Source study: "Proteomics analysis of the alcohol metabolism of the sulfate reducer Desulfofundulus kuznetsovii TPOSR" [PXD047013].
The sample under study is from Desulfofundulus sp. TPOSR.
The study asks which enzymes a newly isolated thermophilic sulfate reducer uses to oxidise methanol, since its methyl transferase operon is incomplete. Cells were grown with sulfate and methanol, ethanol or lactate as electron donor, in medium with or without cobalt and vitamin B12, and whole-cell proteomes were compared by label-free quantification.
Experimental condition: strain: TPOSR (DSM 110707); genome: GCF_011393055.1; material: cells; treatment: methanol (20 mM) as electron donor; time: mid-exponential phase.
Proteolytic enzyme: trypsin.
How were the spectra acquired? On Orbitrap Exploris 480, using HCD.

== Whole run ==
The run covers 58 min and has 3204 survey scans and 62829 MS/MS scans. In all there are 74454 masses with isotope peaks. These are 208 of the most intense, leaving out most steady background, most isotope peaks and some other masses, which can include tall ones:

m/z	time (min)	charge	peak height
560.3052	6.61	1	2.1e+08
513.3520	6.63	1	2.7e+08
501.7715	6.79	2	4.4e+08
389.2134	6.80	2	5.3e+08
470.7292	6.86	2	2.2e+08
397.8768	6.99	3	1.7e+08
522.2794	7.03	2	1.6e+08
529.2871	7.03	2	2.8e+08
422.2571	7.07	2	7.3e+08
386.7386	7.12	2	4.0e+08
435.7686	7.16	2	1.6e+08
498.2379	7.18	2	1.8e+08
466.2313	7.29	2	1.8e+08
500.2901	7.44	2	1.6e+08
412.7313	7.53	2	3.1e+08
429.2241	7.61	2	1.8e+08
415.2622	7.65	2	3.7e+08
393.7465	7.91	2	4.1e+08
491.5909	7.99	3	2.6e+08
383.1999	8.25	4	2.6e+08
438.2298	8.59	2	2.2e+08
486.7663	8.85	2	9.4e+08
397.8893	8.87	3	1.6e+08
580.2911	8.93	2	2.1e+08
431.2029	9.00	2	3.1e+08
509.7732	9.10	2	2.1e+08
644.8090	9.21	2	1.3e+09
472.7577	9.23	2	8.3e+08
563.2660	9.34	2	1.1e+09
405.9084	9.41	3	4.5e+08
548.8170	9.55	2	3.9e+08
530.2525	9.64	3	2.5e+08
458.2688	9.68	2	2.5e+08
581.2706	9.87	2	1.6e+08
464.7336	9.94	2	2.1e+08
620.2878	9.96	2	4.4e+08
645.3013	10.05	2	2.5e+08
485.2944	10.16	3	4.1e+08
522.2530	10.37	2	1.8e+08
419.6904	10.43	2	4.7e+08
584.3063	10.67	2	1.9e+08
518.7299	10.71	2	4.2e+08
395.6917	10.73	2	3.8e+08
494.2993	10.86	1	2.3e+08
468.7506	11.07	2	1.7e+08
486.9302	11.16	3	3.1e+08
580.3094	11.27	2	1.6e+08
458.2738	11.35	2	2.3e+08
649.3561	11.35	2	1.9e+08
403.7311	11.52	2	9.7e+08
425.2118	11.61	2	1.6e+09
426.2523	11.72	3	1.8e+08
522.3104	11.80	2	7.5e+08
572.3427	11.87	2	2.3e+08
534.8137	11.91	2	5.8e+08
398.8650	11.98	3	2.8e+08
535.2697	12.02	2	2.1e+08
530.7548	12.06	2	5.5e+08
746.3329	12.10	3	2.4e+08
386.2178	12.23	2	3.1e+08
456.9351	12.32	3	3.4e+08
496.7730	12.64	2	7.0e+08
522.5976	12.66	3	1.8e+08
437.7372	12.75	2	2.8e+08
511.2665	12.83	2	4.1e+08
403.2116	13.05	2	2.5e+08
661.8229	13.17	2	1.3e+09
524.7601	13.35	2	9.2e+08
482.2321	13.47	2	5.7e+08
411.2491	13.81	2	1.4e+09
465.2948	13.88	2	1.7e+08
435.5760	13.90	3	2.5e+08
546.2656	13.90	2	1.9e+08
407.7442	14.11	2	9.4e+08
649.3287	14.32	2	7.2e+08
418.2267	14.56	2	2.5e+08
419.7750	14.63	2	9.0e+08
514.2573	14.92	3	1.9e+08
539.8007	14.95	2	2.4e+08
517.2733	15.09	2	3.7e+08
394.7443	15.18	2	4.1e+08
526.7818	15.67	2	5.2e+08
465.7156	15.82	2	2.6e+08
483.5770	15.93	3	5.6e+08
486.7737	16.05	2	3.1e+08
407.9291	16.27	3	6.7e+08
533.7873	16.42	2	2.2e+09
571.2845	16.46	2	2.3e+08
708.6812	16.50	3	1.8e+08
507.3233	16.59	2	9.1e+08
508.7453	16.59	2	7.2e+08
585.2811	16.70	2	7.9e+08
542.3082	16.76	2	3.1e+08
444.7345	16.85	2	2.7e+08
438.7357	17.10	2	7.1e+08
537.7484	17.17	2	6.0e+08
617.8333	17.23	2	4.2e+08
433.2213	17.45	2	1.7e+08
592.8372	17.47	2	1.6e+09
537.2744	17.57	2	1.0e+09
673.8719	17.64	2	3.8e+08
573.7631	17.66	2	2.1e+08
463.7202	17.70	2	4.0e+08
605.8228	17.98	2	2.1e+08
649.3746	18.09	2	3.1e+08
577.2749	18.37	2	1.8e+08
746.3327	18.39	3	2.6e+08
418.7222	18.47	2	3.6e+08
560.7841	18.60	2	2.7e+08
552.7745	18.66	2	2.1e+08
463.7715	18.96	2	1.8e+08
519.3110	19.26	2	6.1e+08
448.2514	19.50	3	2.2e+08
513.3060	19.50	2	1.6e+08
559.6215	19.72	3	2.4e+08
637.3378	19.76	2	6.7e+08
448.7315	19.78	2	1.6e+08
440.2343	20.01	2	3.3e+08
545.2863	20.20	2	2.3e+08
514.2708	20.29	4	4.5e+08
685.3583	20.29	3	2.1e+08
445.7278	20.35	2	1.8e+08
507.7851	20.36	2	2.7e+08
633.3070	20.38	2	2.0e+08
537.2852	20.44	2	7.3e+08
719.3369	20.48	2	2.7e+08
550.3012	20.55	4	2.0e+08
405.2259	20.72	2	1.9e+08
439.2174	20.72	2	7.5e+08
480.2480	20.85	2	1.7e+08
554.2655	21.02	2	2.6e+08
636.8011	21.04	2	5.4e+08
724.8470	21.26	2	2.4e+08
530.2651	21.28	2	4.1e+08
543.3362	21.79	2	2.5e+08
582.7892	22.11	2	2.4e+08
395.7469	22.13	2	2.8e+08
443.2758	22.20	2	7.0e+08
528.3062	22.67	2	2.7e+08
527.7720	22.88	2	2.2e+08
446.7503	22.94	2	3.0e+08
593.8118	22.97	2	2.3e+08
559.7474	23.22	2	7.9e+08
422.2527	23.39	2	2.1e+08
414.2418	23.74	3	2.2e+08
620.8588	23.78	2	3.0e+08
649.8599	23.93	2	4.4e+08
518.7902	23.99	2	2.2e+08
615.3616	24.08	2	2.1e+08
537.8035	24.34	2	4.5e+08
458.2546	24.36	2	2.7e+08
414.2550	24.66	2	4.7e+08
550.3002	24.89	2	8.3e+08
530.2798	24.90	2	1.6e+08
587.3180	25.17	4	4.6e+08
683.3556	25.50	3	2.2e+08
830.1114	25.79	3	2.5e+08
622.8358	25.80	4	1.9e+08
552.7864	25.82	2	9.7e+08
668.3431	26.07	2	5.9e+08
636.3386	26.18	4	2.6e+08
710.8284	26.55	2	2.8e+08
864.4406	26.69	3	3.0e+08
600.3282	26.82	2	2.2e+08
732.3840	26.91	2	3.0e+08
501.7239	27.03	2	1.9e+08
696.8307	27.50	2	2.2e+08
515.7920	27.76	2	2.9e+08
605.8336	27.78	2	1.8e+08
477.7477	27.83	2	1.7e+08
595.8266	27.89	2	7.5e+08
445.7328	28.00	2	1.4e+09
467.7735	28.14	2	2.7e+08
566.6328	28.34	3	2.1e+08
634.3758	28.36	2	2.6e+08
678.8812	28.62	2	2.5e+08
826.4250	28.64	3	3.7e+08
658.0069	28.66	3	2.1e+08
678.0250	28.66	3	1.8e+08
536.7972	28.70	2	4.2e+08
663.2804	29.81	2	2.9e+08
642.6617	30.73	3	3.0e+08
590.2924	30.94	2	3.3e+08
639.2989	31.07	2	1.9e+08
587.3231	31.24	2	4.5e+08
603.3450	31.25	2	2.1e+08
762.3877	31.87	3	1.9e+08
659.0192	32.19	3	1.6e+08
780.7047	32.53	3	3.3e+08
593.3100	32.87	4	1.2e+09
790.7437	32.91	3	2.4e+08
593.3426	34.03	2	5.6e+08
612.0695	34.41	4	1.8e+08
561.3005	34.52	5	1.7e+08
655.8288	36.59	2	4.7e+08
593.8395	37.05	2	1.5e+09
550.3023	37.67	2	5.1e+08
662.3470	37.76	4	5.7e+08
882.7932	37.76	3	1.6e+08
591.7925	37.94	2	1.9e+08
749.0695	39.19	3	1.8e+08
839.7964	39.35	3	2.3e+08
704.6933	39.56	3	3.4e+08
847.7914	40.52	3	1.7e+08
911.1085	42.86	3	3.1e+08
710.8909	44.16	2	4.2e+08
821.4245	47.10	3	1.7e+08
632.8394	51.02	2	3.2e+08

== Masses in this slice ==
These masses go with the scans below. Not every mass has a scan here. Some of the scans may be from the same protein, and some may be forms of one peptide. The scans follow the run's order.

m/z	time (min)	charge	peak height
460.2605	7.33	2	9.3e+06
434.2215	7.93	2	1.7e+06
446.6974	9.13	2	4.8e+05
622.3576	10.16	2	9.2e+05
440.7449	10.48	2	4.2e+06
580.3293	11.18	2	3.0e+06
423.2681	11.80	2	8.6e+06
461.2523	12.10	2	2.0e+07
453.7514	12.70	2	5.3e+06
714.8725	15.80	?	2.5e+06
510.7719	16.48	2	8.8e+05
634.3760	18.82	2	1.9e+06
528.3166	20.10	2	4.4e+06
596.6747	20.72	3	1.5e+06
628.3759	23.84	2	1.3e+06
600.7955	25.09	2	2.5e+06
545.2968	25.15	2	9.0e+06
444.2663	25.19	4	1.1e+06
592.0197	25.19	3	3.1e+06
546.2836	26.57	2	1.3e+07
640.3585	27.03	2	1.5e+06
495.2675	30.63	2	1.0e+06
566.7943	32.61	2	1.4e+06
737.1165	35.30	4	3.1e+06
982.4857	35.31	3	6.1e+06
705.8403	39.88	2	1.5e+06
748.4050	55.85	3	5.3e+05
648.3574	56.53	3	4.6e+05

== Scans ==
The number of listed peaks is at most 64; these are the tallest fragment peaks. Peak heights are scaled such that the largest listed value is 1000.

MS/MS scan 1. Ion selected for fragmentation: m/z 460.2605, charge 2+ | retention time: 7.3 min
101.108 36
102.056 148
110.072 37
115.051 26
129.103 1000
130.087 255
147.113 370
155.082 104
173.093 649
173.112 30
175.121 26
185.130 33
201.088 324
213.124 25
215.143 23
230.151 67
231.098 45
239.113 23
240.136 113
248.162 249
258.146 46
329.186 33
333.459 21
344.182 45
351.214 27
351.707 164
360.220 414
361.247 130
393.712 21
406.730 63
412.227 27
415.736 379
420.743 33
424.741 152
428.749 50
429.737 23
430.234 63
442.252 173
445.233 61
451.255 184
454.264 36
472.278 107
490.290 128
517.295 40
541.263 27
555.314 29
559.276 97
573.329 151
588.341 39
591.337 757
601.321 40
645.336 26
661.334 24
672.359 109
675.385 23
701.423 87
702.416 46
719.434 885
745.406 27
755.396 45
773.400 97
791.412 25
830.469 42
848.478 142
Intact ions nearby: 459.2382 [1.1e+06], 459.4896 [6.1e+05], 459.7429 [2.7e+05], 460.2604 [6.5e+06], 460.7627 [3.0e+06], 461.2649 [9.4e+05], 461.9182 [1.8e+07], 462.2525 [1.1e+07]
What each peak is: y(1) 147.113, y(2) 248.162, y(3) 361.247, y(4) 490.290, y(5) 591.337, y(6) 719.434, y(6) 2+ 360.220, y(7) 848.478, y(7) 2+ 424.741, b(2) 201.088, b(3) 329.186, b(4) 430.234, b(5) 559.276, b(6) 672.359, y(1)-H2O 129.103, y(1)-NH3 130.087, y(2)-H2O 230.151, y(4)-H2O 472.278, y(5)-H2O 573.329, y(6)-H2O 701.423, y(6)-H2O 2+ 351.214, y(6)-NH3 2+ 351.707, y(7)-H2O 830.469, y(7)-H2O 2+ 415.736, b(5)-H2O 541.263, b(7)-H2O 755.396, a(2) 173.093, parent-H2O 2+ 451.255, int. TE 231.098, int. EK-H2O 240.136, int. EK 258.146, int. TEL 344.182, int. TELT 445.233, Imm-K 101.108, Imm-E 102.056
Potential peptides:
1) AEKTELTK - 0.99
Source protein: DNA-binding protein HU-beta (SAMN02745219_01013, A0A1M6DV52, Desulfofundulus thermosubterraneus)

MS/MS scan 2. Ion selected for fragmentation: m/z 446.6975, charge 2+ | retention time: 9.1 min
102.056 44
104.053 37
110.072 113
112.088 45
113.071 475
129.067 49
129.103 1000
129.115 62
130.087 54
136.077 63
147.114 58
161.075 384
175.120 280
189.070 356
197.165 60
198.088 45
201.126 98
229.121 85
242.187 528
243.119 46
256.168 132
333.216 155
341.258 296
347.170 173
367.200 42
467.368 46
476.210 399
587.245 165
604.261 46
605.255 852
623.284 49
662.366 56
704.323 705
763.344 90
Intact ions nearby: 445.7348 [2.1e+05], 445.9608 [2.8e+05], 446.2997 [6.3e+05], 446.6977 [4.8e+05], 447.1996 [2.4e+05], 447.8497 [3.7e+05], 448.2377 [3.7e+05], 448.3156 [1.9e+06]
What each peak is: y(1) 175.120, y(3) 347.170, y(4) 476.210, y(5) 605.255, y(6) 704.323, b(2) 189.070, y(5)-H2O 587.245, a(2) 161.075, int. VE-CO 201.126, int. VE 229.121, Imm-E 102.056, Imm-M 104.053, Imm-R-NH3 112.088, Imm-R 129.115
Potential peptides:
1) GMVEEGDR - 0.99
Source protein: SEC-C motif-containing protein (SAMN02745219_03519, A0A1M6MT38, Desulfofundulus thermosubterraneus)

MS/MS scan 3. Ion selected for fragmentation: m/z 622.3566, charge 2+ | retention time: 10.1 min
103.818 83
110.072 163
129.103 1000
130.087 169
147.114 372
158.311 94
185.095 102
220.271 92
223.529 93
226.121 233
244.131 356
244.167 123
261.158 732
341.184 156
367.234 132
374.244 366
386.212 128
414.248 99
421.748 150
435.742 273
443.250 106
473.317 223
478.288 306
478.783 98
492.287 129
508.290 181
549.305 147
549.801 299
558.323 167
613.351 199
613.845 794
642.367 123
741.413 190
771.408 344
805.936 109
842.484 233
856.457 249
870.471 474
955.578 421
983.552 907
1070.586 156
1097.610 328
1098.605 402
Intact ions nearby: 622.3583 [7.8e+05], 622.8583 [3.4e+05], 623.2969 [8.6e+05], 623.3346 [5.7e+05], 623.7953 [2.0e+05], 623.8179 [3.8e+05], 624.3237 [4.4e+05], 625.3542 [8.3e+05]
What each peak is: y(1) 147.114, y(2) 261.158, y(3) 374.244, y(4) 473.317, b(3) 414.248, b(5) 642.367, b(6) 771.408, b(6) 2+ 386.212, b(7) 870.471, b(7) 2+ 435.742, b(8) 983.552, b(8) 2+ 492.287, b(9) 1097.610, b(9) 2+ 549.305, y(1)-H2O 129.103, y(1)-NH3 130.087, y(2)-NH3 244.131, y(9)-NH3 1070.586, a(7) 842.484, parent-H2O 2+ 613.351, parent-NH3 2+ 613.845, b(9) iso1 1098.605
Potential peptides:
1) REKVEEVLNK - 0.99
Source protein: NifU-like domain-containing protein (SAMN02745219_02344, A0A1M6IIW1, Desulfofundulus thermosubterraneus)

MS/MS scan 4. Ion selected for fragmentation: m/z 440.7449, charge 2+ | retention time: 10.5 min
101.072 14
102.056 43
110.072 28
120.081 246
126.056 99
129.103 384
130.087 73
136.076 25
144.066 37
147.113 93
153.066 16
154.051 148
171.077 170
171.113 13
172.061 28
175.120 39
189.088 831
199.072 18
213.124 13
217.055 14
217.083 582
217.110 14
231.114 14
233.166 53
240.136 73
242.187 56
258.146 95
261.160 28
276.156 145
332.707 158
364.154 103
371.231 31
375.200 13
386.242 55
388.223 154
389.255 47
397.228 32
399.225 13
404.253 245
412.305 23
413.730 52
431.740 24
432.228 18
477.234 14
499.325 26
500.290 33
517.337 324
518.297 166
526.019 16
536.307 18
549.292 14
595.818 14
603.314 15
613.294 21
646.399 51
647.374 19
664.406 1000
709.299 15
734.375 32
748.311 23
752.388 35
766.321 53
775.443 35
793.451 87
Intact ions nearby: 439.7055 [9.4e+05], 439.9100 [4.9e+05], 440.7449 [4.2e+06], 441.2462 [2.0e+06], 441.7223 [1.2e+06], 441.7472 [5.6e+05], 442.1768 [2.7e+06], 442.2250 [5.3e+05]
What each peak is: y(1) 147.113, y(2) 276.156, y(3) 404.253, y(4) 517.337, y(5) 664.406, y(5) 2+ 332.707, y(6) 793.451, y(6) 2+ 397.228, b(2) 217.083, b(3) 364.154, b(4) 477.234, b(6) 734.375, y(1)-H2O 129.103, y(1)-NH3 130.087, y(2)-H2O 258.146, y(3)-H2O 386.242, y(4)-H2O 499.325, y(5)-H2O 646.399, y(5)-NH3 647.374, y(6)-H2O 775.443, y(6)-H2O 2+ 388.223, b(2)-H2O 199.072, a(2) 189.088, parent-H2O 2+ 431.740, parent-NH3 2+ 432.228, int. FL-CO 233.166, int. LK 242.187, int. FL 261.160, int. LKE 371.231, int. FLK 389.255, int. EFLK 518.297, Imm-E 102.056, Imm-F 120.081
Potential peptides:
1) SEFLKEK - 0.99
Source protein: Radical SAM core domain-containing protein (SAMN02745219_02211, A0A1M6I5S7, Desulfofundulus thermosubterraneus)

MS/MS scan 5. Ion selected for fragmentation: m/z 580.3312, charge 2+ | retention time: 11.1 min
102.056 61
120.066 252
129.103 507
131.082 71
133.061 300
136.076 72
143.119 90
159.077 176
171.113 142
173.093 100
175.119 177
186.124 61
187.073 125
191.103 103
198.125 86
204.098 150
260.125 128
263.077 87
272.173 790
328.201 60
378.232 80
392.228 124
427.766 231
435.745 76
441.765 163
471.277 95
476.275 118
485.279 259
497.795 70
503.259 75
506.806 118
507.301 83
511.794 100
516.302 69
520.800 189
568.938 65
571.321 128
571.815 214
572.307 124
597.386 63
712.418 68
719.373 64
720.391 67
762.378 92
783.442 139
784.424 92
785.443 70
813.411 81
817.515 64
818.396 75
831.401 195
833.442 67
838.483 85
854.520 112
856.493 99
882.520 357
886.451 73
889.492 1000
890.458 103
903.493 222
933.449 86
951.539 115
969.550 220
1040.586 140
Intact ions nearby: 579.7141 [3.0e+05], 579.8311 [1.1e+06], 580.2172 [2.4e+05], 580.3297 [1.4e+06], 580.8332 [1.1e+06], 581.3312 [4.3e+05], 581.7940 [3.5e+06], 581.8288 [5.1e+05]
What each peak is: y(1) 120.066, y(2) 191.103, y(7) 719.373, y(9) 903.493, y(10) 2+ 516.302, b(4) 328.201, b(6) 597.386, b(7) 712.418, b(8) 783.442, b(8) 2+ 392.228, b(9) 882.520, b(9) 2+ 441.765, b(10) 969.550, b(10) 2+ 485.279, b(11) 1040.586, b(11) 2+ 520.800, y(1)-H2O 102.056, y(2)-H2O 173.093, y(3)-H2O 260.125, b(10)-H2O 951.539, b(10)-H2O 2+ 476.275, b(11)-H2O 2+ 511.794, a(9) 854.520, parent-H2O 2+ 571.321, parent-NH3 2+ 571.815
Potential peptides:
1) AGKALRDAVSAT - 0.99
Source protein: DNA-binding protein HU-beta (SAMN02745219_01013, A0A1M6DV52, Desulfofundulus thermosubterraneus)

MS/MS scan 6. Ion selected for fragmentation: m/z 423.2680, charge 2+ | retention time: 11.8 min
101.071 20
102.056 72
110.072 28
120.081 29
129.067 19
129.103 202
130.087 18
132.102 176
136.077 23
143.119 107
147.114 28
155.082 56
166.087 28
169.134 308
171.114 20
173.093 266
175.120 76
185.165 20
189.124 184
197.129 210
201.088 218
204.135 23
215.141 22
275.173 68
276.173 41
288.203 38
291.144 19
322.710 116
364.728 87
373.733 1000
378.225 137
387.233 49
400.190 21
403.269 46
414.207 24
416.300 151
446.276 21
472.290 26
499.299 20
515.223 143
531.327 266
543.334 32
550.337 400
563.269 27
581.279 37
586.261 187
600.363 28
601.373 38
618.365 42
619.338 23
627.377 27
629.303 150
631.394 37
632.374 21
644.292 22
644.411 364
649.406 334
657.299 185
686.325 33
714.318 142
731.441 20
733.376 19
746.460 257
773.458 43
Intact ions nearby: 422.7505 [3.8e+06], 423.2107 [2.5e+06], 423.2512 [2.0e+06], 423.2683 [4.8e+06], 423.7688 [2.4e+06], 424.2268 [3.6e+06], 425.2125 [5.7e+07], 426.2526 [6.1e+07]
What each peak is: y(1) 147.114, y(2) 204.135, y(3) 275.173, y(4) 403.269, y(5) 550.337, y(6) 649.406, y(7) 746.460, y(7) 2+ 373.733, b(2) 197.129, y(1)-H2O 129.103, y(1)-NH3 130.087, y(6)-NH3 632.374, a(2) 169.134, int. VFKA 446.276, int. PVFK 472.290, int. PVFKA 543.334, Imm-F 120.081
Potential peptides:
1) VPVFKAGK - 0.99
Source protein: DNA-binding protein HU-beta (SAMN02745219_01013, A0A1M6DV52, Desulfofundulus thermosubterraneus)

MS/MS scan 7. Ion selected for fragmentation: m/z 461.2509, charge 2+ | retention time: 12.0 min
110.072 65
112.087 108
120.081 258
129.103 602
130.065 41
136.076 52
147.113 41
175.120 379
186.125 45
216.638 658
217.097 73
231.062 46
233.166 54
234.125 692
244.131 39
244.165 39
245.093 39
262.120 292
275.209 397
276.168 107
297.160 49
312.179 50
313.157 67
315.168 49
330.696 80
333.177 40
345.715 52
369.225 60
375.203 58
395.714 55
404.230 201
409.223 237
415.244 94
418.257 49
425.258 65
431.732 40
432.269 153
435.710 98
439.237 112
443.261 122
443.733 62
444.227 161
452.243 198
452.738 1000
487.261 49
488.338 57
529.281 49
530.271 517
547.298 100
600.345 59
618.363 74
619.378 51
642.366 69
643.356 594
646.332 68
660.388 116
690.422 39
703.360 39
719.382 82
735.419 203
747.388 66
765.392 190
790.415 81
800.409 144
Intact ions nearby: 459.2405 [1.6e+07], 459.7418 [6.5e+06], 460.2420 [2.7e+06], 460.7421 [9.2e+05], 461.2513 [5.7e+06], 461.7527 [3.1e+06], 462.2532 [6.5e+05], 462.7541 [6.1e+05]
What each peak is: y(1) 175.120, y(2) 276.168, y(3) 432.269, y(4) 547.298, y(5) 660.388, y(5) 2+ 330.696, y(6) 2+ 404.230, b(2) 262.120, b(3) 375.203, b(5) 646.332, b(6) 747.388, y(3)-NH3 415.244, y(4)-H2O 529.281, y(4)-NH3 530.271, y(5)-H2O 642.366, y(5)-NH3 643.356, y(6)-NH3 790.415, y(6)-NH3 2+ 395.714, b(2)-NH3 245.093, a(2) 234.125, a(6) 719.382, parent-H2O 2+ 452.243, parent-NH3 2+ 452.738, Imm-R-NH3 112.087, Imm-F 120.081
Potential peptides:
1) NFIDRTR - 0.99
Source protein: Flavodoxin family protein (GFC01_00905, A0A6N7ILK0, Desulfofundulus thermobenzoicus)

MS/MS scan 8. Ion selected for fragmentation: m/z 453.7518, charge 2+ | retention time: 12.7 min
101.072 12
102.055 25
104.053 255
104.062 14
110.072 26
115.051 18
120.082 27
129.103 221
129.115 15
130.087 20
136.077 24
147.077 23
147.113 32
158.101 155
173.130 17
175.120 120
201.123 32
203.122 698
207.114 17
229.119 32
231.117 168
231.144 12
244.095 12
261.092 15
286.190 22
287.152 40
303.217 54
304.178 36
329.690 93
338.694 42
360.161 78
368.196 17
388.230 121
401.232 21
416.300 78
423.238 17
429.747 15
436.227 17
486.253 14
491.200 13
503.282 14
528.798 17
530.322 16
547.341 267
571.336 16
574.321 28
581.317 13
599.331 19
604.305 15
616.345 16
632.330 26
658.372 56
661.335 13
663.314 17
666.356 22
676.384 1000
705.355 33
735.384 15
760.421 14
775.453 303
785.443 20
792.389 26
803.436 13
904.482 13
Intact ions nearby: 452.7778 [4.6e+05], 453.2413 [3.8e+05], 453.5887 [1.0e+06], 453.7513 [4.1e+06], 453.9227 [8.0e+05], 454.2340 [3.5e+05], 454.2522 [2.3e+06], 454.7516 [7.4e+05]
What each peak is: y(1) 175.120, y(2) 303.217, y(3) 416.300, y(4) 547.341, y(5) 676.384, y(5) 2+ 338.694, y(6) 775.453, y(6) 2+ 388.230, b(2) 231.117, b(3) 360.161, b(4) 491.200, y(2)-NH3 286.190, y(5)-H2O 658.372, y(5)-H2O 2+ 329.690, a(2) 203.122, int. VE-CO 201.123, int. VE 229.119, int. EM 261.092, Imm-E 102.055, Imm-M 104.053, Imm-R 129.115
Potential peptides:
1) MVEMIKR - 0.99
Source protein: Flavodoxin family protein (GFC01_00905, A0A6N7ILK0, Desulfofundulus thermobenzoicus)

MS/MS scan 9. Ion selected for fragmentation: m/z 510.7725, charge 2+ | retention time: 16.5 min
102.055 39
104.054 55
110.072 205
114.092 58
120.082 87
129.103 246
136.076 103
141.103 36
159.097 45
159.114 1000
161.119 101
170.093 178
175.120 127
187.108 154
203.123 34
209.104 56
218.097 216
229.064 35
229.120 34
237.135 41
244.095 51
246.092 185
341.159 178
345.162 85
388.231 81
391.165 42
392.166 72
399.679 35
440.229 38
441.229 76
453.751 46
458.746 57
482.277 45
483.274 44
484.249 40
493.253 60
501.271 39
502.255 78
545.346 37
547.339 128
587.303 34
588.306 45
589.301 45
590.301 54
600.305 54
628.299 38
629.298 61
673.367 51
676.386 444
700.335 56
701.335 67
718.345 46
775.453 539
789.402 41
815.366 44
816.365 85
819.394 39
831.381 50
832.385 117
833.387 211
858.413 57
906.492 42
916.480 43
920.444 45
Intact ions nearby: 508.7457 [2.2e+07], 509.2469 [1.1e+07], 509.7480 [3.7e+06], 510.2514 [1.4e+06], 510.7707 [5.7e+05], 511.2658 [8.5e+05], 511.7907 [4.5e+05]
Compared with scan 8, this peptide measures about 114.04 Da heavier. Shared peaks include that scan's y(1), y(4), y(5), y(6) and y(6) 2+. Moved by the same mass: that scan's b(2) to 345.162 (b(3) here).
What each peak is: y(1) 175.120, y(4) 547.339, y(5) 676.386, y(6) 775.453, y(6) 2+ 388.231, y(7) 906.492, y(7) 2+ 453.751, b(2) 246.092, b(3) 345.162, b(2)-NH3 229.064, a(2) 218.097, parent-NH3 2+ 502.255, Imm-E 102.055, Imm-M 104.054
Potential peptides:
1) NMVEMIKR - 0.98
Source protein: Flavodoxin family protein (GFC01_00905, A0A6N7ILK0, Desulfofundulus thermobenzoicus)

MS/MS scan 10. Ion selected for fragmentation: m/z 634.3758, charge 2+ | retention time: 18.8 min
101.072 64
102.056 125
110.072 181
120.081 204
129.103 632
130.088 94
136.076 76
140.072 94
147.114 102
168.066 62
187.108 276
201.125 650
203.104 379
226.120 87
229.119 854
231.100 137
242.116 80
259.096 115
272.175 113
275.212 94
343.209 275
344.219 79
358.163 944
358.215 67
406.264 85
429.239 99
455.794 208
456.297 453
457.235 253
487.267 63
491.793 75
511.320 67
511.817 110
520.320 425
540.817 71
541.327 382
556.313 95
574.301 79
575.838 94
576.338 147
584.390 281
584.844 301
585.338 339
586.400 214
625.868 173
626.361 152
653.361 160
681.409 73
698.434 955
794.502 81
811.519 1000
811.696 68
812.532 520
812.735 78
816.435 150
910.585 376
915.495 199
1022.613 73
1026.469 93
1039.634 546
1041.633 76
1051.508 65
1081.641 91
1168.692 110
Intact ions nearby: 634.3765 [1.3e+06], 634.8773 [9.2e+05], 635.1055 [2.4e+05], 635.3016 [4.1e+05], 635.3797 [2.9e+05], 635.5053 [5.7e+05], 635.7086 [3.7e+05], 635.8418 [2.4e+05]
What each peak is: y(2) 187.108, y(3) 343.209, y(4) 456.297, y(5) 584.390, y(6) 698.434, y(7) 811.519, y(7) 2+ 406.264, y(8) 910.585, y(8) 2+ 455.794, y(9) 1039.634, y(9) 2+ 520.320, y(10) 1168.692, y(10) 2+ 584.844, b(2) 229.119, b(3) 358.163, b(4) 457.235, b(9) 1081.641, b(9) 2+ 541.327, y(6)-NH3 681.409, y(7)-NH3 794.502, y(9)-NH3 1022.613, y(9)-H2O 2+ 511.320, y(10)-H2O 2+ 575.838, y(10)-NH3 2+ 576.338, a(2) 201.125, a(4) 429.239, parent-NH3 2+ 625.868, int. EE-CO 231.100, int. EE 259.096, Imm-E 102.056
Potential peptides:
1) VEEVLNKIRPA - 0.99
Source protein: NifU-like domain-containing protein (SAMN02745219_02344, A0A1M6IIW1, Desulfofundulus thermosubterraneus)

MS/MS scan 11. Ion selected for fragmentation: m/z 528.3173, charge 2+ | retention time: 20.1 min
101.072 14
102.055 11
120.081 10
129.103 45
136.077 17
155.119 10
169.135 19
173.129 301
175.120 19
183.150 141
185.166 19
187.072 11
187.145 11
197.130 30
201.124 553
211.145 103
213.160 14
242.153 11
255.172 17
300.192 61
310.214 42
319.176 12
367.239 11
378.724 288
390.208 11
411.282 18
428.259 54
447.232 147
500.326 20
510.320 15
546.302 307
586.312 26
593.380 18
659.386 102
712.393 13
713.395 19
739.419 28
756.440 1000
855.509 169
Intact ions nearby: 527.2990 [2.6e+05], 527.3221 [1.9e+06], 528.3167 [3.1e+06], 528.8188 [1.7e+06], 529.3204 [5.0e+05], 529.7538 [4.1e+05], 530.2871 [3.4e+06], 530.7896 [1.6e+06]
What each peak is: y(1) 175.120, y(3) 319.176, y(4) 390.208, y(5) 447.232, y(6) 546.302, y(7) 659.386, y(8) 756.440, y(8) 2+ 378.724, y(9) 855.509, y(9) 2+ 428.259, b(2) 201.124, b(3) 300.192, y(8)-NH3 739.419, a(2) 173.129, int. VP-CO 169.135, int. PI-CO 183.150, int. IV-CO 185.166, int. VP 197.130, int. PI 211.145, int. IV 213.160, int. VPI 310.214
Potential peptides:
1) TVVPIVGAGSR - 0.99
Source protein: Global transcriptional regulator CodY (codY, A0A1M6EYE4, Desulfofundulus thermosubterraneus)

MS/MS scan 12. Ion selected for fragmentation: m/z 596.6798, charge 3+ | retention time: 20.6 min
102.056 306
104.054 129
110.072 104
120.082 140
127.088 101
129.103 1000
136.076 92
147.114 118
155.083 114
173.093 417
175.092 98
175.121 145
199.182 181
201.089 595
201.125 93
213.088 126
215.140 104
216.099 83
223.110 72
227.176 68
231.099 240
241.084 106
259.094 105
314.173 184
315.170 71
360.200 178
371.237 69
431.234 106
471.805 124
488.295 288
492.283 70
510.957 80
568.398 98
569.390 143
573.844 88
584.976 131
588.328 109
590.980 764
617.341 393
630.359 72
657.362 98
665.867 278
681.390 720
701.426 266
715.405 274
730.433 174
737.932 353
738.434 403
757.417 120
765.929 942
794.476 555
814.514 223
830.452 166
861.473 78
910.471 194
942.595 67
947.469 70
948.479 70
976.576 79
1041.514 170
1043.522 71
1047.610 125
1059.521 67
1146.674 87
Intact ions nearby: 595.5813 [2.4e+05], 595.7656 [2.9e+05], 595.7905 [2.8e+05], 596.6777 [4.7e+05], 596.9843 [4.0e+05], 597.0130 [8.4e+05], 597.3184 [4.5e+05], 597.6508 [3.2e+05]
Relative to scan 1, the neutral mass is about 868.51 Da heavier. Shared peaks include scan 1's b(2) and y(1). Moved by the same mass, divided by the ion's charge: scan 1's y(6) 2+ to 794.476 (y(14) 2+ here).
What each peak is: y(1) 147.114, y(8) 976.576, y(9) 1047.610, y(10) 1146.674, y(10) 2+ 573.844, y(12) 2+ 681.390, y(13) 2+ 737.932, y(14) 2+ 794.476, b(2) 201.089, b(3) 314.173, b(14) 2+ 757.417, y(1)-H2O 129.103, y(6)-H2O 701.426, a(2) 173.093, int. SQV 315.170, Imm-E 102.056, y(13) 2+ iso1 738.434
Potential peptides:
1) AELISQVAEKTELTKK - 0.99
Source protein: DNA-binding protein HU-beta (SAMN02745219_01013, A0A1M6DV52, Desulfofundulus thermosubterraneus)
Further peaks fit a co-eluting peptide: EETVARLEMIEKGQR [z=3] - y(1) 175.121, b(2) 259.094, y(3) 360.200, y(4) 488.295, y(5) 617.341, y(7) 861.473, b(9) 1059.521

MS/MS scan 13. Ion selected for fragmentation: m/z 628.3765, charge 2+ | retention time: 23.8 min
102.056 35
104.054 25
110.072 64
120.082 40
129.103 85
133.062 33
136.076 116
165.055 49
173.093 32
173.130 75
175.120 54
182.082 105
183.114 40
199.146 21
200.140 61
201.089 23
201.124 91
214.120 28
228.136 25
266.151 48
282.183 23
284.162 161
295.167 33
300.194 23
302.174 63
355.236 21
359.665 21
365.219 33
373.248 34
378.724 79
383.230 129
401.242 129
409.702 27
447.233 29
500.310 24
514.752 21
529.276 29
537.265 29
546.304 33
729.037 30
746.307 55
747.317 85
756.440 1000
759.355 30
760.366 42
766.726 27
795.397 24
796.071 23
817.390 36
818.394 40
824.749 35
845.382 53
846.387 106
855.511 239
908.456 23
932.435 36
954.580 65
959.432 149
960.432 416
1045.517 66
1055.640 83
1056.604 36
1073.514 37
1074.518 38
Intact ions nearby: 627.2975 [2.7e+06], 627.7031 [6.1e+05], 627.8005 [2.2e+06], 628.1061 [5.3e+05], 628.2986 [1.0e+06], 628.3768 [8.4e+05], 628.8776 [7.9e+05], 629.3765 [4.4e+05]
Compared with scan 11, the neutral mass is about 200.12 Da heavier. Recurring here: scan 11's y(1), y(5), y(6), y(8), y(8) 2+ and y(9). Shifted by that mass: that scan's b(2) to 401.242 (b(4) here), b(3) to 500.310 (b(5) here).
What each peak is: y(1) 175.120, y(5) 447.233, y(6) 546.304, y(8) 756.440, y(8) 2+ 378.724, y(9) 855.511, y(10) 954.580, b(2) 201.124, b(3) 302.174, b(4) 401.242, b(5) 500.310, y(6)-NH3 529.276, b(2)-H2O 183.114, b(3)-H2O 284.162, b(4)-H2O 383.230, a(2) 173.130, a(4) 373.248, int. VV 199.146, int. VGA 228.136, int. TVV-H2O 282.183, int. TVV 300.194
Potential peptides:
1) VTTVVPIVGAGSR - 0.99
Source protein: Global transcriptional regulator CodY (codY, A0A1M6EYE4, Desulfofundulus thermosubterraneus)

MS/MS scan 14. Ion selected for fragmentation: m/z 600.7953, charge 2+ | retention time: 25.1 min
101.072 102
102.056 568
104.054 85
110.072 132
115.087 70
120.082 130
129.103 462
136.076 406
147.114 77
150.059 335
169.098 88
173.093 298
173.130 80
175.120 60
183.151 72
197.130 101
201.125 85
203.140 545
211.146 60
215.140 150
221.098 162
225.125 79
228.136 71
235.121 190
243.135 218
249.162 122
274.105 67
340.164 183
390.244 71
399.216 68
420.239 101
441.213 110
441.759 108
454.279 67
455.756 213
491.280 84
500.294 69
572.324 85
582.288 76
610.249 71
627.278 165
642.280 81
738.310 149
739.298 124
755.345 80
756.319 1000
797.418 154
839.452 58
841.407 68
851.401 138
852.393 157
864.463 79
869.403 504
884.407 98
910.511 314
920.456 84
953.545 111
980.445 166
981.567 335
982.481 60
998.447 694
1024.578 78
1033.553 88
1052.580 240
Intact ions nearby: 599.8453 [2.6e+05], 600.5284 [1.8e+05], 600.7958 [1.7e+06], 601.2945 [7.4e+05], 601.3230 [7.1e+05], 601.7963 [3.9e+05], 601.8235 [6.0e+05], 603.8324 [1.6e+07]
What each peak is: y(2) 203.140, b(3) 340.164, b(4) 441.213, b(6) 627.278, b(7) 756.319, b(8) 869.403, b(9) 998.447, b(6)-NH3 610.249, b(7)-H2O 738.310, b(7)-NH3 739.298, b(8)-H2O 851.401, b(9)-H2O 980.445, a(8) 841.407, int. PQTGEE 642.280, Imm-Q 101.072, Imm-E 102.056
Potential peptides:
1) NPQTGEEIEIA - 0.99
Source protein: DNA-binding protein HU-beta (SAMN02745219_01013, A0A1M6DV52, Desulfofundulus thermosubterraneus)

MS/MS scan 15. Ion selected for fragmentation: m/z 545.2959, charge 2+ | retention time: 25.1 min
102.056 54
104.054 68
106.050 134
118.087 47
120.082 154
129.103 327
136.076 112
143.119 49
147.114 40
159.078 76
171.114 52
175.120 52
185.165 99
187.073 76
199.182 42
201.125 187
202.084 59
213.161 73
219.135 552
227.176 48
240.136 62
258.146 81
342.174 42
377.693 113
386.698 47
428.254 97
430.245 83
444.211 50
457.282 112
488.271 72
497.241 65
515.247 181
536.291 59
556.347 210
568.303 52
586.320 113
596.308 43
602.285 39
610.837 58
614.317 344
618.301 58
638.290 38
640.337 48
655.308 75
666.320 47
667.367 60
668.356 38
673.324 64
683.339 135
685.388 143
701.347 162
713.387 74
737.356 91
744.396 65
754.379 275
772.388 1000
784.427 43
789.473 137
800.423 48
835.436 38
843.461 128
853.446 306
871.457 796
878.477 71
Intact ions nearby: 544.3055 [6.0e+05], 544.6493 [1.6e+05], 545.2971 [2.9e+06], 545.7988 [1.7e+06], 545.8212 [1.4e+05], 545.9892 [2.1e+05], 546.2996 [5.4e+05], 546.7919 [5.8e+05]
What each peak is: y(1) 106.050, y(2) 219.135, b(2) 187.073, b(4) 444.211, b(5) 515.247, b(6) 614.317, b(7) 701.347, b(8) 772.388, b(8) 2+ 386.698, b(9) 871.457, y(2)-H2O 201.125, b(5)-H2O 497.241, b(6)-H2O 596.308, b(7)-H2O 683.339, b(7)-H2O 2+ 342.174, b(8)-H2O 754.379, b(8)-H2O 2+ 377.693, b(9)-H2O 853.446, a(2) 159.078, a(6) 586.320, a(8) 744.396, a(9) 843.461, parent-H2O 2+ 536.291, int. AV-CO 143.119, int. AV 171.114, int. VL-CO 185.165, int. VL 213.161, int. EK-H2O 240.136, int. EK 258.146, int. EKAV 428.254, Imm-E 102.056
Potential peptides:
1) DAEKAVSAVLS - 0.99
Source protein: DNA-binding protein HU-beta (SAMN02745219_01013, A0A1M6DV52, Desulfofundulus thermosubterraneus)

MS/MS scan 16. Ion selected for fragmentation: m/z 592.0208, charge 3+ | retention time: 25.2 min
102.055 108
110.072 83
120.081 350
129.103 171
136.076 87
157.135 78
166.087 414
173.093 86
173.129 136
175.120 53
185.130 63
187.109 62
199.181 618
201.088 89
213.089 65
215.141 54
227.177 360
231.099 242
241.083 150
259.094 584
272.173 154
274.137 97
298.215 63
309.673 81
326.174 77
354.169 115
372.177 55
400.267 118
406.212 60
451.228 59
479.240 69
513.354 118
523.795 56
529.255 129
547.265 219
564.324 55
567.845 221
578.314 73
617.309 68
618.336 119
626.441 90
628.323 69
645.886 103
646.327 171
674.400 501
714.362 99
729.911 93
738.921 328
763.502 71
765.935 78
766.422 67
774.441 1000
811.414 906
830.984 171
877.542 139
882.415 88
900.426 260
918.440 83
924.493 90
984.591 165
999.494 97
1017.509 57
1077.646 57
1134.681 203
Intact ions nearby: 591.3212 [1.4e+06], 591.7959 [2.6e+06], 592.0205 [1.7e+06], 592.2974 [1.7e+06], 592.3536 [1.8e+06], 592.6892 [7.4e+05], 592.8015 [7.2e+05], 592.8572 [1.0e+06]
What each peak is: y(1) 175.120, y(2) 272.173, y(3) 400.267, y(4) 513.354, y(5) 626.441, y(6) 763.502, y(7) 877.542, y(10) 1134.681, y(10) 2+ 567.845, y(12) 2+ 645.886, y(13) 2+ 674.400, y(14) 2+ 738.921, y(15) 2+ 774.441, y(16) 2+ 830.984, b(2) 227.177, b(3) 298.215, y(14)-H2O 2+ 729.911, y(15)-NH3 2+ 765.935, b(9)-H2O 766.422, a(2) 199.181, int. LA-CO 157.135, int. AE-CO 173.093, int. LA 185.130, int. AE 201.088, Imm-E 102.055, Imm-H 110.072
Potential peptides:
1) ILAEGGVGSINHLLKPR - 0.99
Source protein: 5'-methylthioadenosine phosphorylase (SAMN02745219_00938, A0A1M6DJF8, Desulfofundulus thermosubterraneus)

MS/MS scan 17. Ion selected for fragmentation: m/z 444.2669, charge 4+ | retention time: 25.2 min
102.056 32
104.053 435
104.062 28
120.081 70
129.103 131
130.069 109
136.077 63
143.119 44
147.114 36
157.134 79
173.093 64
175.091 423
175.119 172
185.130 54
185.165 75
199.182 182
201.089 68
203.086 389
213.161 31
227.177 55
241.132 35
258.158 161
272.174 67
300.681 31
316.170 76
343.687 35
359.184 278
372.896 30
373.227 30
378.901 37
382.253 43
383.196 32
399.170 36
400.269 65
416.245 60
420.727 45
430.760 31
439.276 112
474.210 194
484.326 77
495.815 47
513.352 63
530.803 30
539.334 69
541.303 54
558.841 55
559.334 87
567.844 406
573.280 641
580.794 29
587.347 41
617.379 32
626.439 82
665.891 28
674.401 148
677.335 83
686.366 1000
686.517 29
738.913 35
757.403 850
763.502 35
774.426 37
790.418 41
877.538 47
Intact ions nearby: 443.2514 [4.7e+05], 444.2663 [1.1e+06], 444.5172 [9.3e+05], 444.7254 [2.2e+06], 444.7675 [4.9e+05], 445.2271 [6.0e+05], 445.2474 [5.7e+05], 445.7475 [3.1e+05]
The same neutral mass as scan 16, in a different charge state and at about the same time. The peaks in common include that scan's y(3), y(4), y(5), y(6), y(7), y(10) 2+, y(13) 2+ and y(14) 2+.
What each peak is: y(1) 175.119, y(2) 272.174, y(3) 400.269, y(4) 513.352, y(5) 626.439, y(6) 763.502, y(6) 2+ 382.253, y(7) 877.538, y(7) 2+ 439.276, y(8) 2+ 495.815, y(9) 2+ 539.334, y(10) 2+ 567.844, y(10) 3+ 378.901, y(11) 2+ 617.379, y(13) 2+ 674.401, y(14) 2+ 738.913, b(2) 227.177, b(6) 541.303, y(7)-NH3 2+ 430.760, y(10)-H2O 2+ 558.841, y(10)-NH3 2+ 559.334, y(13)-NH3 2+ 665.891, a(2) 199.182, Imm-E 102.056
Potential peptides:
1) ILAEGGVGSINHLLKPR - 0.99
Source protein: 5'-methylthioadenosine phosphorylase (SAMN02745219_00938, A0A1M6DJF8, Desulfofundulus thermosubterraneus)

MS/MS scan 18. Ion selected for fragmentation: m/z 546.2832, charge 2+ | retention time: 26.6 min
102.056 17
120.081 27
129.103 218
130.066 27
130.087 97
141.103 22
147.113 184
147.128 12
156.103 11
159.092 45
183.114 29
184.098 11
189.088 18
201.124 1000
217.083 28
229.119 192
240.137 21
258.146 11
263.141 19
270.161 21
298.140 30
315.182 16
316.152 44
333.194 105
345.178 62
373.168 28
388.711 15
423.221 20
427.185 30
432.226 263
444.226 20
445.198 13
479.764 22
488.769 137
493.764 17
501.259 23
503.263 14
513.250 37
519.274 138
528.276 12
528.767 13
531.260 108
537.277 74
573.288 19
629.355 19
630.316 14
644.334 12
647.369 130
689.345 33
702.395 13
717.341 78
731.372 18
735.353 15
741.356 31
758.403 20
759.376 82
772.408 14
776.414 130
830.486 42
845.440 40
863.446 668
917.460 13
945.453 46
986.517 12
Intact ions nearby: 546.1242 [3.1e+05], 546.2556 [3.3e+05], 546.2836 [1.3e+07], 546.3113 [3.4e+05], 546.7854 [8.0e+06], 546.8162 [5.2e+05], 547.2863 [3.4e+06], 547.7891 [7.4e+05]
What each peak is: y(1) 147.113, y(2) 333.194, y(3) 519.274, y(4) 647.369, y(5) 776.414, y(5) 2+ 388.711, y(6) 863.446, y(6) 2+ 432.226, y(7) 2+ 488.769, b(2) 229.119, b(3) 316.152, b(4) 445.198, b(5) 573.288, b(6) 759.376, b(7) 945.453, y(1)-H2O 129.103, y(1)-NH3 130.087, y(2)-H2O 315.182, y(4)-H2O 629.355, y(5)-H2O 758.403, y(6)-H2O 845.440, y(6)-H2O 2+ 423.221, y(7)-H2O 2+ 479.764, b(3)-H2O 298.140, b(4)-H2O 427.185, b(6)-H2O 741.356, a(2) 201.124, a(6) 731.372, a(7) 917.460, parent-H2O 2+ 537.277, int. SE-CO 189.088, int. SE 217.083, int. EK-H2O 240.137, int. EK 258.146, int. SEK 345.178, int. WW 373.168, int. EKW 444.226, int. SEKW 531.260, Imm-E 102.056, Imm-W 159.092
Potential peptides:
1) DLSEKWWK - 0.99
Source protein: SEC-C motif-containing protein (SAMN02745219_03519, A0A1M6MT38, Desulfofundulus thermosubterraneus)

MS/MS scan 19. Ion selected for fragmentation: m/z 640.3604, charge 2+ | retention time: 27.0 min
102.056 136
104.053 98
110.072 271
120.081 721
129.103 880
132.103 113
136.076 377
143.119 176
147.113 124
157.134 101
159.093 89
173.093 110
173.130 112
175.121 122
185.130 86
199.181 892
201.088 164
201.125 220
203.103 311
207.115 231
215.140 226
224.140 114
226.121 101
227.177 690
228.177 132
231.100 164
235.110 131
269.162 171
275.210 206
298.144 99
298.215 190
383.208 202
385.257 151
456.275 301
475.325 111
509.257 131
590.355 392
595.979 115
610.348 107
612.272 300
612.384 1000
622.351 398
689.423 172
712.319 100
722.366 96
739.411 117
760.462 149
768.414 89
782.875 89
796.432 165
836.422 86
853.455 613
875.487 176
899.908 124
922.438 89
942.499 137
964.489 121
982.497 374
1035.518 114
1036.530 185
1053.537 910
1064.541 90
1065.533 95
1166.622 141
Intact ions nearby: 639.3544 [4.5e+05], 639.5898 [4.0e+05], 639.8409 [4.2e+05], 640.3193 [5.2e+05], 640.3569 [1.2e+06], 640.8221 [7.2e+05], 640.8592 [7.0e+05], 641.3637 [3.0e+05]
Compared with scan 17, this peptide measures about 494.33 Da lighter. Shared peaks include that scan's b(2). Shifted by that mass: scan 17's y(5) to 132.103 (y(1) here), y(6) to 269.162 (y(2) here), y(7) to 383.208 (y(3) here).
What each peak is: y(1) 132.103, y(2) 269.162, y(3) 383.208, y(7) 739.411, y(8) 796.432, y(9) 853.455, y(10) 982.497, y(11) 1053.537, y(12) 1166.622, b(2) 227.177, b(3) 298.215, y(9)-NH3 836.422, y(10)-H2O 964.489, y(11)-H2O 1035.518, b(7)-H2O 622.351, a(2) 199.181, Imm-E 102.056, Imm-H 110.072
Potential peptides:
1) ILAEGGVGSINHL - 0.99
Source protein: 5'-methylthioadenosine phosphorylase (SAMN02745219_00938, A0A1M6DJF8, Desulfofundulus thermosubterraneus)

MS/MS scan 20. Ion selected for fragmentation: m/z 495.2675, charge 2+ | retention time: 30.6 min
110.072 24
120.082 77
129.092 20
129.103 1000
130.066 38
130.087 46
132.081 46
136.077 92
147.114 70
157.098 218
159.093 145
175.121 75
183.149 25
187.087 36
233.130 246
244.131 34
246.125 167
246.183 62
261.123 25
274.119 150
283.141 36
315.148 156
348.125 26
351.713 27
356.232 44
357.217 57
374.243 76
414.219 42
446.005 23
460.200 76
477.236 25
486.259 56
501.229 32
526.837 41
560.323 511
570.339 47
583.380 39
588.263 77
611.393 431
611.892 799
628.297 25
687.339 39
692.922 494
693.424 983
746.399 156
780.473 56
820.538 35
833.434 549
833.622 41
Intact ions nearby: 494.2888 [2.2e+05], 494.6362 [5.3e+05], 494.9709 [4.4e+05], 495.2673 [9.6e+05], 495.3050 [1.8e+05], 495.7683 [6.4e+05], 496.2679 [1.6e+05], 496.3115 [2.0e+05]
What each peak is: y(1) 147.114, y(2) 246.183, y(3) 374.243, y(4) 560.323, y(5) 746.399, y(6) 833.434, b(2) 157.098, b(3) 244.131, y(1)-NH3 130.087, y(3)-H2O 356.232, y(3)-NH3 357.217, a(2) 129.103, parent-H2O 2+ 486.259, int. WQV 414.219, int. SWW 460.200, int. WWQ 501.229, int. SWWQ 588.263, Imm-W 159.093
Potential peptides:
1) GVSWWQVK - 0.99
Source protein: Radical SAM core domain-containing protein (SAMN02745219_02211, A0A1M6I5S7, Desulfofundulus thermosubterraneus)

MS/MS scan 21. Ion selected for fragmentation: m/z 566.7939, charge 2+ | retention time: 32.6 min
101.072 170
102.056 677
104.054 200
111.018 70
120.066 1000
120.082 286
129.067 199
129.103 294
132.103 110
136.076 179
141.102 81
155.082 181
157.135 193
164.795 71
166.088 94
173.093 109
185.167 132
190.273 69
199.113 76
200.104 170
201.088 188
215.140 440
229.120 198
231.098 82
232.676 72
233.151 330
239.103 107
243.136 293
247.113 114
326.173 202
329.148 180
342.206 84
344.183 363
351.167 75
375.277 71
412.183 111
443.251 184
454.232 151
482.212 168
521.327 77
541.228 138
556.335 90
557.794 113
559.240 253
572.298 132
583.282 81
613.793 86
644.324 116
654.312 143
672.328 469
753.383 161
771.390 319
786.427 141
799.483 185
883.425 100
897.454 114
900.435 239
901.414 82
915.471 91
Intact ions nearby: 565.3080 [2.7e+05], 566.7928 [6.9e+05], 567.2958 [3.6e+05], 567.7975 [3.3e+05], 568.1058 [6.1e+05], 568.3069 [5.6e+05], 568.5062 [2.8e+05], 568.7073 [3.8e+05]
What each peak is: y(1) 120.066, y(2) 233.151, b(2) 129.067, b(3) 200.104, b(4) 329.148, b(6) 559.240, b(7) 672.328, b(8) 771.390, b(9) 900.435, y(1)-H2O 102.056, y(2)-H2O 215.140, y(3)-H2O 344.183, y(4)-H2O 443.251, y(5)-H2O 556.335, y(7)-H2O 786.427, y(8)-H2O 915.471, b(5)-H2O 412.183, b(6)-H2O 541.228, b(7)-H2O 654.312, b(8)-H2O 753.383, a(2) 101.072, parent-H2O 2+ 557.794, int. AE-CO 173.093, int. AE 201.088, int. VE 229.120, int. ET 231.098, int. EL 243.136, int. ELV 342.206
Potential peptides:
1) AGAETELVELT - 0.99
Source protein: Flavodoxin family protein (GFC01_00905, A0A6N7ILK0, Desulfofundulus thermobenzoicus)

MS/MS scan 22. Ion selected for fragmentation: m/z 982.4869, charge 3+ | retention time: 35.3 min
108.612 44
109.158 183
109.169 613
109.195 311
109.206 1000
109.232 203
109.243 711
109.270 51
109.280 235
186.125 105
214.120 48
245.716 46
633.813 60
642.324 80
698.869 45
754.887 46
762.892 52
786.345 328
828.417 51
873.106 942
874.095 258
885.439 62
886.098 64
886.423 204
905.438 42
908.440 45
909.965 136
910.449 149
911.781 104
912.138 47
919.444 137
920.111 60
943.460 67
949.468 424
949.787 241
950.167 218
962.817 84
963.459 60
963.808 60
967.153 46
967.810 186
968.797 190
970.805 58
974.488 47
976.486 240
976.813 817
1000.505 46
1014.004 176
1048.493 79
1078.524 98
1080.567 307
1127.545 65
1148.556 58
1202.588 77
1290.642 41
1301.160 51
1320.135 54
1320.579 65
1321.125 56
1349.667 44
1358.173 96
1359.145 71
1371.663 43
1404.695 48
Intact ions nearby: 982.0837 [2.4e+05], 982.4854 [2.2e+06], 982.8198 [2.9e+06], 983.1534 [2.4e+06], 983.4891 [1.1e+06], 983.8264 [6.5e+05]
What each peak is: y(8) 919.444, y(9) 1048.493, y(11) 1290.642, y(15) 2+ 909.965, y(16) 2+ 974.488, y(18) 2+ 1080.567, y(20) 2+ 1202.588, y(22) 3+ 873.106, b(2) 214.120, b(7) 786.345, b(10) 1127.545, b(11) 2+ 642.324, b(12) 2+ 698.869, b(13) 2+ 762.892, b(14) 2+ 828.417, b(16) 2+ 949.468, b(17) 2+ 1014.004, b(18) 2+ 1078.524, y(23)-NH3 2+ 1358.173, b(11)-NH3 2+ 633.813, b(22)-NH3 2+ 1320.135, a(2) 186.125, parent-H2O 3+ 976.486, parent-NH3 3+ 976.813
Potential peptides:
1) NVDGREDVLERLQMLEEERTNETAV - 0.99
Source protein: SEC-C motif-containing protein (SAMN02745219_03519, A0A1M6MT38, Desulfofundulus thermosubterraneus)

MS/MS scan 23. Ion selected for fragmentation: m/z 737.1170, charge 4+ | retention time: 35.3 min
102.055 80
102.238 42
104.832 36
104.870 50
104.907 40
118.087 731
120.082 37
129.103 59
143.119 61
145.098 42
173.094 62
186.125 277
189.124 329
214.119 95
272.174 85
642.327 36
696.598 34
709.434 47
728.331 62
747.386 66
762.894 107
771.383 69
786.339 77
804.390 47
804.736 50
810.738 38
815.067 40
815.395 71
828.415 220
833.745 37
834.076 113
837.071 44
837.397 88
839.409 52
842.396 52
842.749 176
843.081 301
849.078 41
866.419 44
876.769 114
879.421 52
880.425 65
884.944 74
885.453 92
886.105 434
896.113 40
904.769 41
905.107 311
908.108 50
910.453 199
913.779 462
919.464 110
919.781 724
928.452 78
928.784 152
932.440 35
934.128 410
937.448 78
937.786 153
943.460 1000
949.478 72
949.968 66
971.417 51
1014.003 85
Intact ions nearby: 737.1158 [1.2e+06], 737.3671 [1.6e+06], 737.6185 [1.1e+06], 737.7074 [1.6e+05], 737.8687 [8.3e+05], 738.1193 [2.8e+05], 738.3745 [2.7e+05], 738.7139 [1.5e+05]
The same neutral mass as scan 22, in a different charge state and at about the same time. Recurring here: that scan's b(2), b(7), b(11) 2+, b(13) 2+, b(14) 2+, b(16) 2+ and b(17) 2+.
What each peak is: y(1) 118.087, y(2) 189.124, b(2) 214.119, b(7) 786.339, b(11) 2+ 642.327, b(13) 2+ 762.894, b(14) 2+ 828.415, b(16) 2+ 949.478, b(17) 2+ 1014.003, b(19) 3+ 771.383, b(21) 3+ 843.081, b(22) 3+ 886.105, b(23) 3+ 919.781, b(24) 3+ 943.460, a(2) 186.125, int. TA-CO 145.098, int. TA 173.094, Imm-E 102.055
Potential peptides:
1) NVDGREDVLERLQMLEEERTNETAV - 0.99
Source protein: SEC-C motif-containing protein (SAMN02745219_03519, A0A1M6MT38, Desulfofundulus thermosubterraneus)

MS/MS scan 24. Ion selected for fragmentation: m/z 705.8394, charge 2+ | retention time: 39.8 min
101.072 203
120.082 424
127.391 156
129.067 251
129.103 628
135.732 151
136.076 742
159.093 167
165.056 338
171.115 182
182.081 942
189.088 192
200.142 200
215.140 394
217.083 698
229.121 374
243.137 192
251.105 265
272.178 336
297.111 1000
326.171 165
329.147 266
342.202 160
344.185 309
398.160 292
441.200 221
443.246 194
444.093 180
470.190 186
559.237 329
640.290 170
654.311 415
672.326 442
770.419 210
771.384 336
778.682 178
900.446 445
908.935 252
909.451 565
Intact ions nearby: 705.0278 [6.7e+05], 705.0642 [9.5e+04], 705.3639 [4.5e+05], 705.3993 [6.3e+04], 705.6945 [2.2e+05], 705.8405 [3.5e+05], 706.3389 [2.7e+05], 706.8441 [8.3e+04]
Relative to scan 21, the neutral mass is about 278.09 Da heavier. Shared peaks include that scan's b(2), b(4), b(6), b(7), b(8) and b(9). Shifted by that mass: scan 21's y(1) to 398.160 (y(3) here).
What each peak is: y(1) 182.081, y(2) 297.111, y(3) 398.160, y(5) 640.290, b(2) 129.067, b(4) 329.147, b(6) 559.237, b(7) 672.326, b(8) 771.384, b(9) 900.446, b(7)-H2O 654.311, a(2) 101.072, int. TD-CO 189.088, int. LT 215.140, int. TD 217.083, int. VE 229.121, int. EL 243.137, int. TEL 344.185, Imm-Y 136.076
Potential peptides:
1) AGAETELVELTDY - 0.99
Source protein: Flavodoxin family protein (GFC01_00905, A0A6N7ILK0, Desulfofundulus thermobenzoicus)

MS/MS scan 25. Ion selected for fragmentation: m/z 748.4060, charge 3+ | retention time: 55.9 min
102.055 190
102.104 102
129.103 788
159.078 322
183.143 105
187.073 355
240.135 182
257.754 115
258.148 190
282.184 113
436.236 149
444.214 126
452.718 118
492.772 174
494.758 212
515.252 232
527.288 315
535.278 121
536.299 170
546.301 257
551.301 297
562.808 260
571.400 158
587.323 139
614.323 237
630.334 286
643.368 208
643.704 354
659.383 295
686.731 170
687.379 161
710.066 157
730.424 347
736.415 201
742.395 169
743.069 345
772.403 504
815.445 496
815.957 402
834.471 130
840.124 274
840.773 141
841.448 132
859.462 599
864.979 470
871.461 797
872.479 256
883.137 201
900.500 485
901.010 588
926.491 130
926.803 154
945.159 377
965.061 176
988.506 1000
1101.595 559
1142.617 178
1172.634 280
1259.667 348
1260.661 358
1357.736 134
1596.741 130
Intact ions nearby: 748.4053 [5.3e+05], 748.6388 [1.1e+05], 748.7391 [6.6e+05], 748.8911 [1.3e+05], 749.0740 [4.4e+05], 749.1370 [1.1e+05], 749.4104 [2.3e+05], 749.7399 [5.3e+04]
Compared with scan 15, this peptide measures about 1153.62 Da heavier. Shared peaks include scan 15's b(2), b(4), b(5), b(6) and b(9). Moved by the same mass: scan 15's y(1) to 1259.667 (y(12) here).
What each peak is: y(5) 546.301, y(6) 659.383, y(7) 730.424, y(8) 859.462, y(9) 988.506, y(9) 2+ 494.758, y(10) 1101.595, y(10) 2+ 551.301, y(11) 1172.634, y(12) 1259.667, y(12) 2+ 630.334, y(14) 2+ 736.415, y(16) 2+ 815.445, y(17) 2+ 864.979, y(18) 2+ 900.500, y(19) 3+ 643.368, y(21) 3+ 710.066, b(2) 187.073, b(4) 444.214, b(5) 515.252, b(6) 614.323, b(9) 871.461, b(9) 2+ 436.236, b(10) 2+ 492.772, b(12) 1142.617, y(1)-H2O 129.103, y(8)-H2O 841.448, b(11)-H2O 2+ 527.288, b(12)-H2O 2+ 562.808, a(2) 159.078, parent-H2O 3+ 742.395, int. EK-H2O 240.135, int. EK 258.148, Imm-E 102.055, y(19) 3+ iso1 643.704, y(12) iso1 1260.661
Potential peptides:
1) DAEKAVSAVLSAIEEALARGDK - 0.99
Source protein: DNA-binding protein HU-beta (SAMN02745219_01013, A0A1M6DV52, Desulfofundulus thermosubterraneus)

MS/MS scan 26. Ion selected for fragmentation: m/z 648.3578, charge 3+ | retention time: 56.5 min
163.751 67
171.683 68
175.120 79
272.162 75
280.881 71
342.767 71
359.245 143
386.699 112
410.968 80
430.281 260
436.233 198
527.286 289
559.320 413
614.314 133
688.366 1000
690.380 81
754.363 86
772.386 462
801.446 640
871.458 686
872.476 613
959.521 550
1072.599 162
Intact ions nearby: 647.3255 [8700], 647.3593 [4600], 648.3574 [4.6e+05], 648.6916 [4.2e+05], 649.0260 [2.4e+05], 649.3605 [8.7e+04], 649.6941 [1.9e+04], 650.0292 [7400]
Compared with scan 25, the neutral mass is about 300.14 Da lighter. Shared peaks include scan 25's b(6), b(9) and b(9) 2+. Moved by the same mass: that scan's y(6) to 359.245 (y(3) here), y(7) to 430.281 (y(4) here), y(8) to 559.320 (y(5) here), y(9) to 688.366 (y(6) here), y(10) to 801.446 (y(7) here).
What each peak is: y(1) 175.120, y(3) 359.245, y(4) 430.281, y(5) 559.320, y(6) 688.366, y(7) 801.446, y(8) 872.476, y(9) 959.521, y(10) 1072.599, b(6) 614.314, b(8) 772.386, b(8) 2+ 386.699, b(9) 871.458, b(9) 2+ 436.233, b(8)-H2O 754.363, b(11)-H2O 2+ 527.286, int. LSA 272.162
Potential peptides:
1) DAEKAVSAVLSAIEEALAR - 0.99
Source protein: DNA-binding protein HU-beta (SAMN02745219_01013, A0A1M6DV52, Desulfofundulus thermosubterraneus)

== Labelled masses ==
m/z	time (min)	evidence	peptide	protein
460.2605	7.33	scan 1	AEKTELTK	DNA-binding protein HU-beta (A0A1M6DV52)
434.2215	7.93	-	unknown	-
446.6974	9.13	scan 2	GMVEEGDR	SEC-C motif-containing protein (A0A1M6MT38)
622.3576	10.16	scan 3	REKVEEVLNK	NifU-like domain-containing protein (A0A1M6IIW1)
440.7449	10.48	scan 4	SEFLKEK	Radical SAM core domain-containing protein (A0A1M6I5S7)
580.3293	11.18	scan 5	AGKALRDAVSAT	DNA-binding protein HU-beta (A0A1M6DV52)
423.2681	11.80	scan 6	VPVFKAGK	DNA-binding protein HU-beta (A0A1M6DV52)
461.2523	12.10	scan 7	NFIDRTR	Flavodoxin family protein (A0A6N7ILK0)
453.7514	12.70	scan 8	MVEMIKR	Flavodoxin family protein (A0A6N7ILK0)
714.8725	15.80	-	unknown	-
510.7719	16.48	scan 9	NMVEMIKR	Flavodoxin family protein (A0A6N7ILK0)
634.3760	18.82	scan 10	VEEVLNKIRPA	NifU-like domain-containing protein (A0A1M6IIW1)
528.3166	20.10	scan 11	TVVPIVGAGSR	codY
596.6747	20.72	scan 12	AELISQVAEKTELTKK	DNA-binding protein HU-beta (A0A1M6DV52)
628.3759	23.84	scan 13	VTTVVPIVGAGSR	codY
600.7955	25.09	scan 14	NPQTGEEIEIA	DNA-binding protein HU-beta (A0A1M6DV52)
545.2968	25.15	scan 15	DAEKAVSAVLS	DNA-binding protein HU-beta (A0A1M6DV52)
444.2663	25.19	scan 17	ILAEGGVGSINHLLKPR	5'-methylthioadenosine phosphorylase (A0A1M6DJF8)
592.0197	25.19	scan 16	ILAEGGVGSINHLLKPR	5'-methylthioadenosine phosphorylase (A0A1M6DJF8)
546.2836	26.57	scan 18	DLSEKWWK	SEC-C motif-containing protein (A0A1M6MT38)
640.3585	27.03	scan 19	ILAEGGVGSINHL	5'-methylthioadenosine phosphorylase (A0A1M6DJF8)
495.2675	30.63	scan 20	GVSWWQVK	Radical SAM core domain-containing protein (A0A1M6I5S7)
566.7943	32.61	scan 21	AGAETELVELT	Flavodoxin family protein (A0A6N7ILK0)
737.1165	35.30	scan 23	NVDGREDVLERLQMLEEERTNETAV	SEC-C motif-containing protein (A0A1M6MT38)
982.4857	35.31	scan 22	NVDGREDVLERLQMLEEERTNETAV	SEC-C motif-containing protein (A0A1M6MT38)
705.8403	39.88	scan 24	AGAETELVELTDY	Flavodoxin family protein (A0A6N7ILK0)
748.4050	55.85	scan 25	DAEKAVSAVLSAIEEALARGDK	DNA-binding protein HU-beta (A0A1M6DV52)
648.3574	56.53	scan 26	DAEKAVSAVLSAIEEALAR	DNA-binding protein HU-beta (A0A1M6DV52)

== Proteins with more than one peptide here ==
- Scans 1, 5, 6, 12, 14, 15, 25 and 26: 8 peptides of DNA-binding protein HU-beta (SAMN02745219_01013, A0A1M6DV52, Desulfofundulus thermosubterraneus). These scans cover residues 4-41, 62-72 and 76-92 of its 92 residues.
- Scans 2, 18, 22 and 23: 3 peptides of SEC-C motif-containing protein (SAMN02745219_03519, A0A1M6MT38, Desulfofundulus thermosubterraneus). These scans cover residues 72-79, 227-234 and 283-307 of its 307 residues.
- Scans 3 and 10: 2 peptides of NifU-like domain-containing protein (SAMN02745219_02344, A0A1M6IIW1, Desulfofundulus thermosubterraneus). These scans cover residues 2-15 of its 44 residues.
- Scans 4 and 20: 2 peptides of Radical SAM core domain-containing protein (SAMN02745219_02211, A0A1M6I5S7, Desulfofundulus thermosubterraneus). These scans cover residues 12-18 and 282-289 of its 324 residues.
- Scans 7, 8, 9, 21 and 24: 5 peptides of Flavodoxin family protein (GFC01_00905, A0A6N7ILK0, Desulfofundulus thermobenzoicus). These scans cover residues 30-42, 96-102 and 197-204 of its 208 residues.
- Scans 11 and 13: 2 peptides of Global transcriptional regulator CodY (codY, A0A1M6EYE4, Desulfofundulus thermosubterraneus). These scans cover residues 112-124 of its 261 residues.
- Scans 16, 17 and 19: 2 peptides of 5'-methylthioadenosine phosphorylase (SAMN02745219_00938, A0A1M6DJF8, Desulfofundulus thermosubterraneus). These scans cover residues 95-111 of its 276 residues.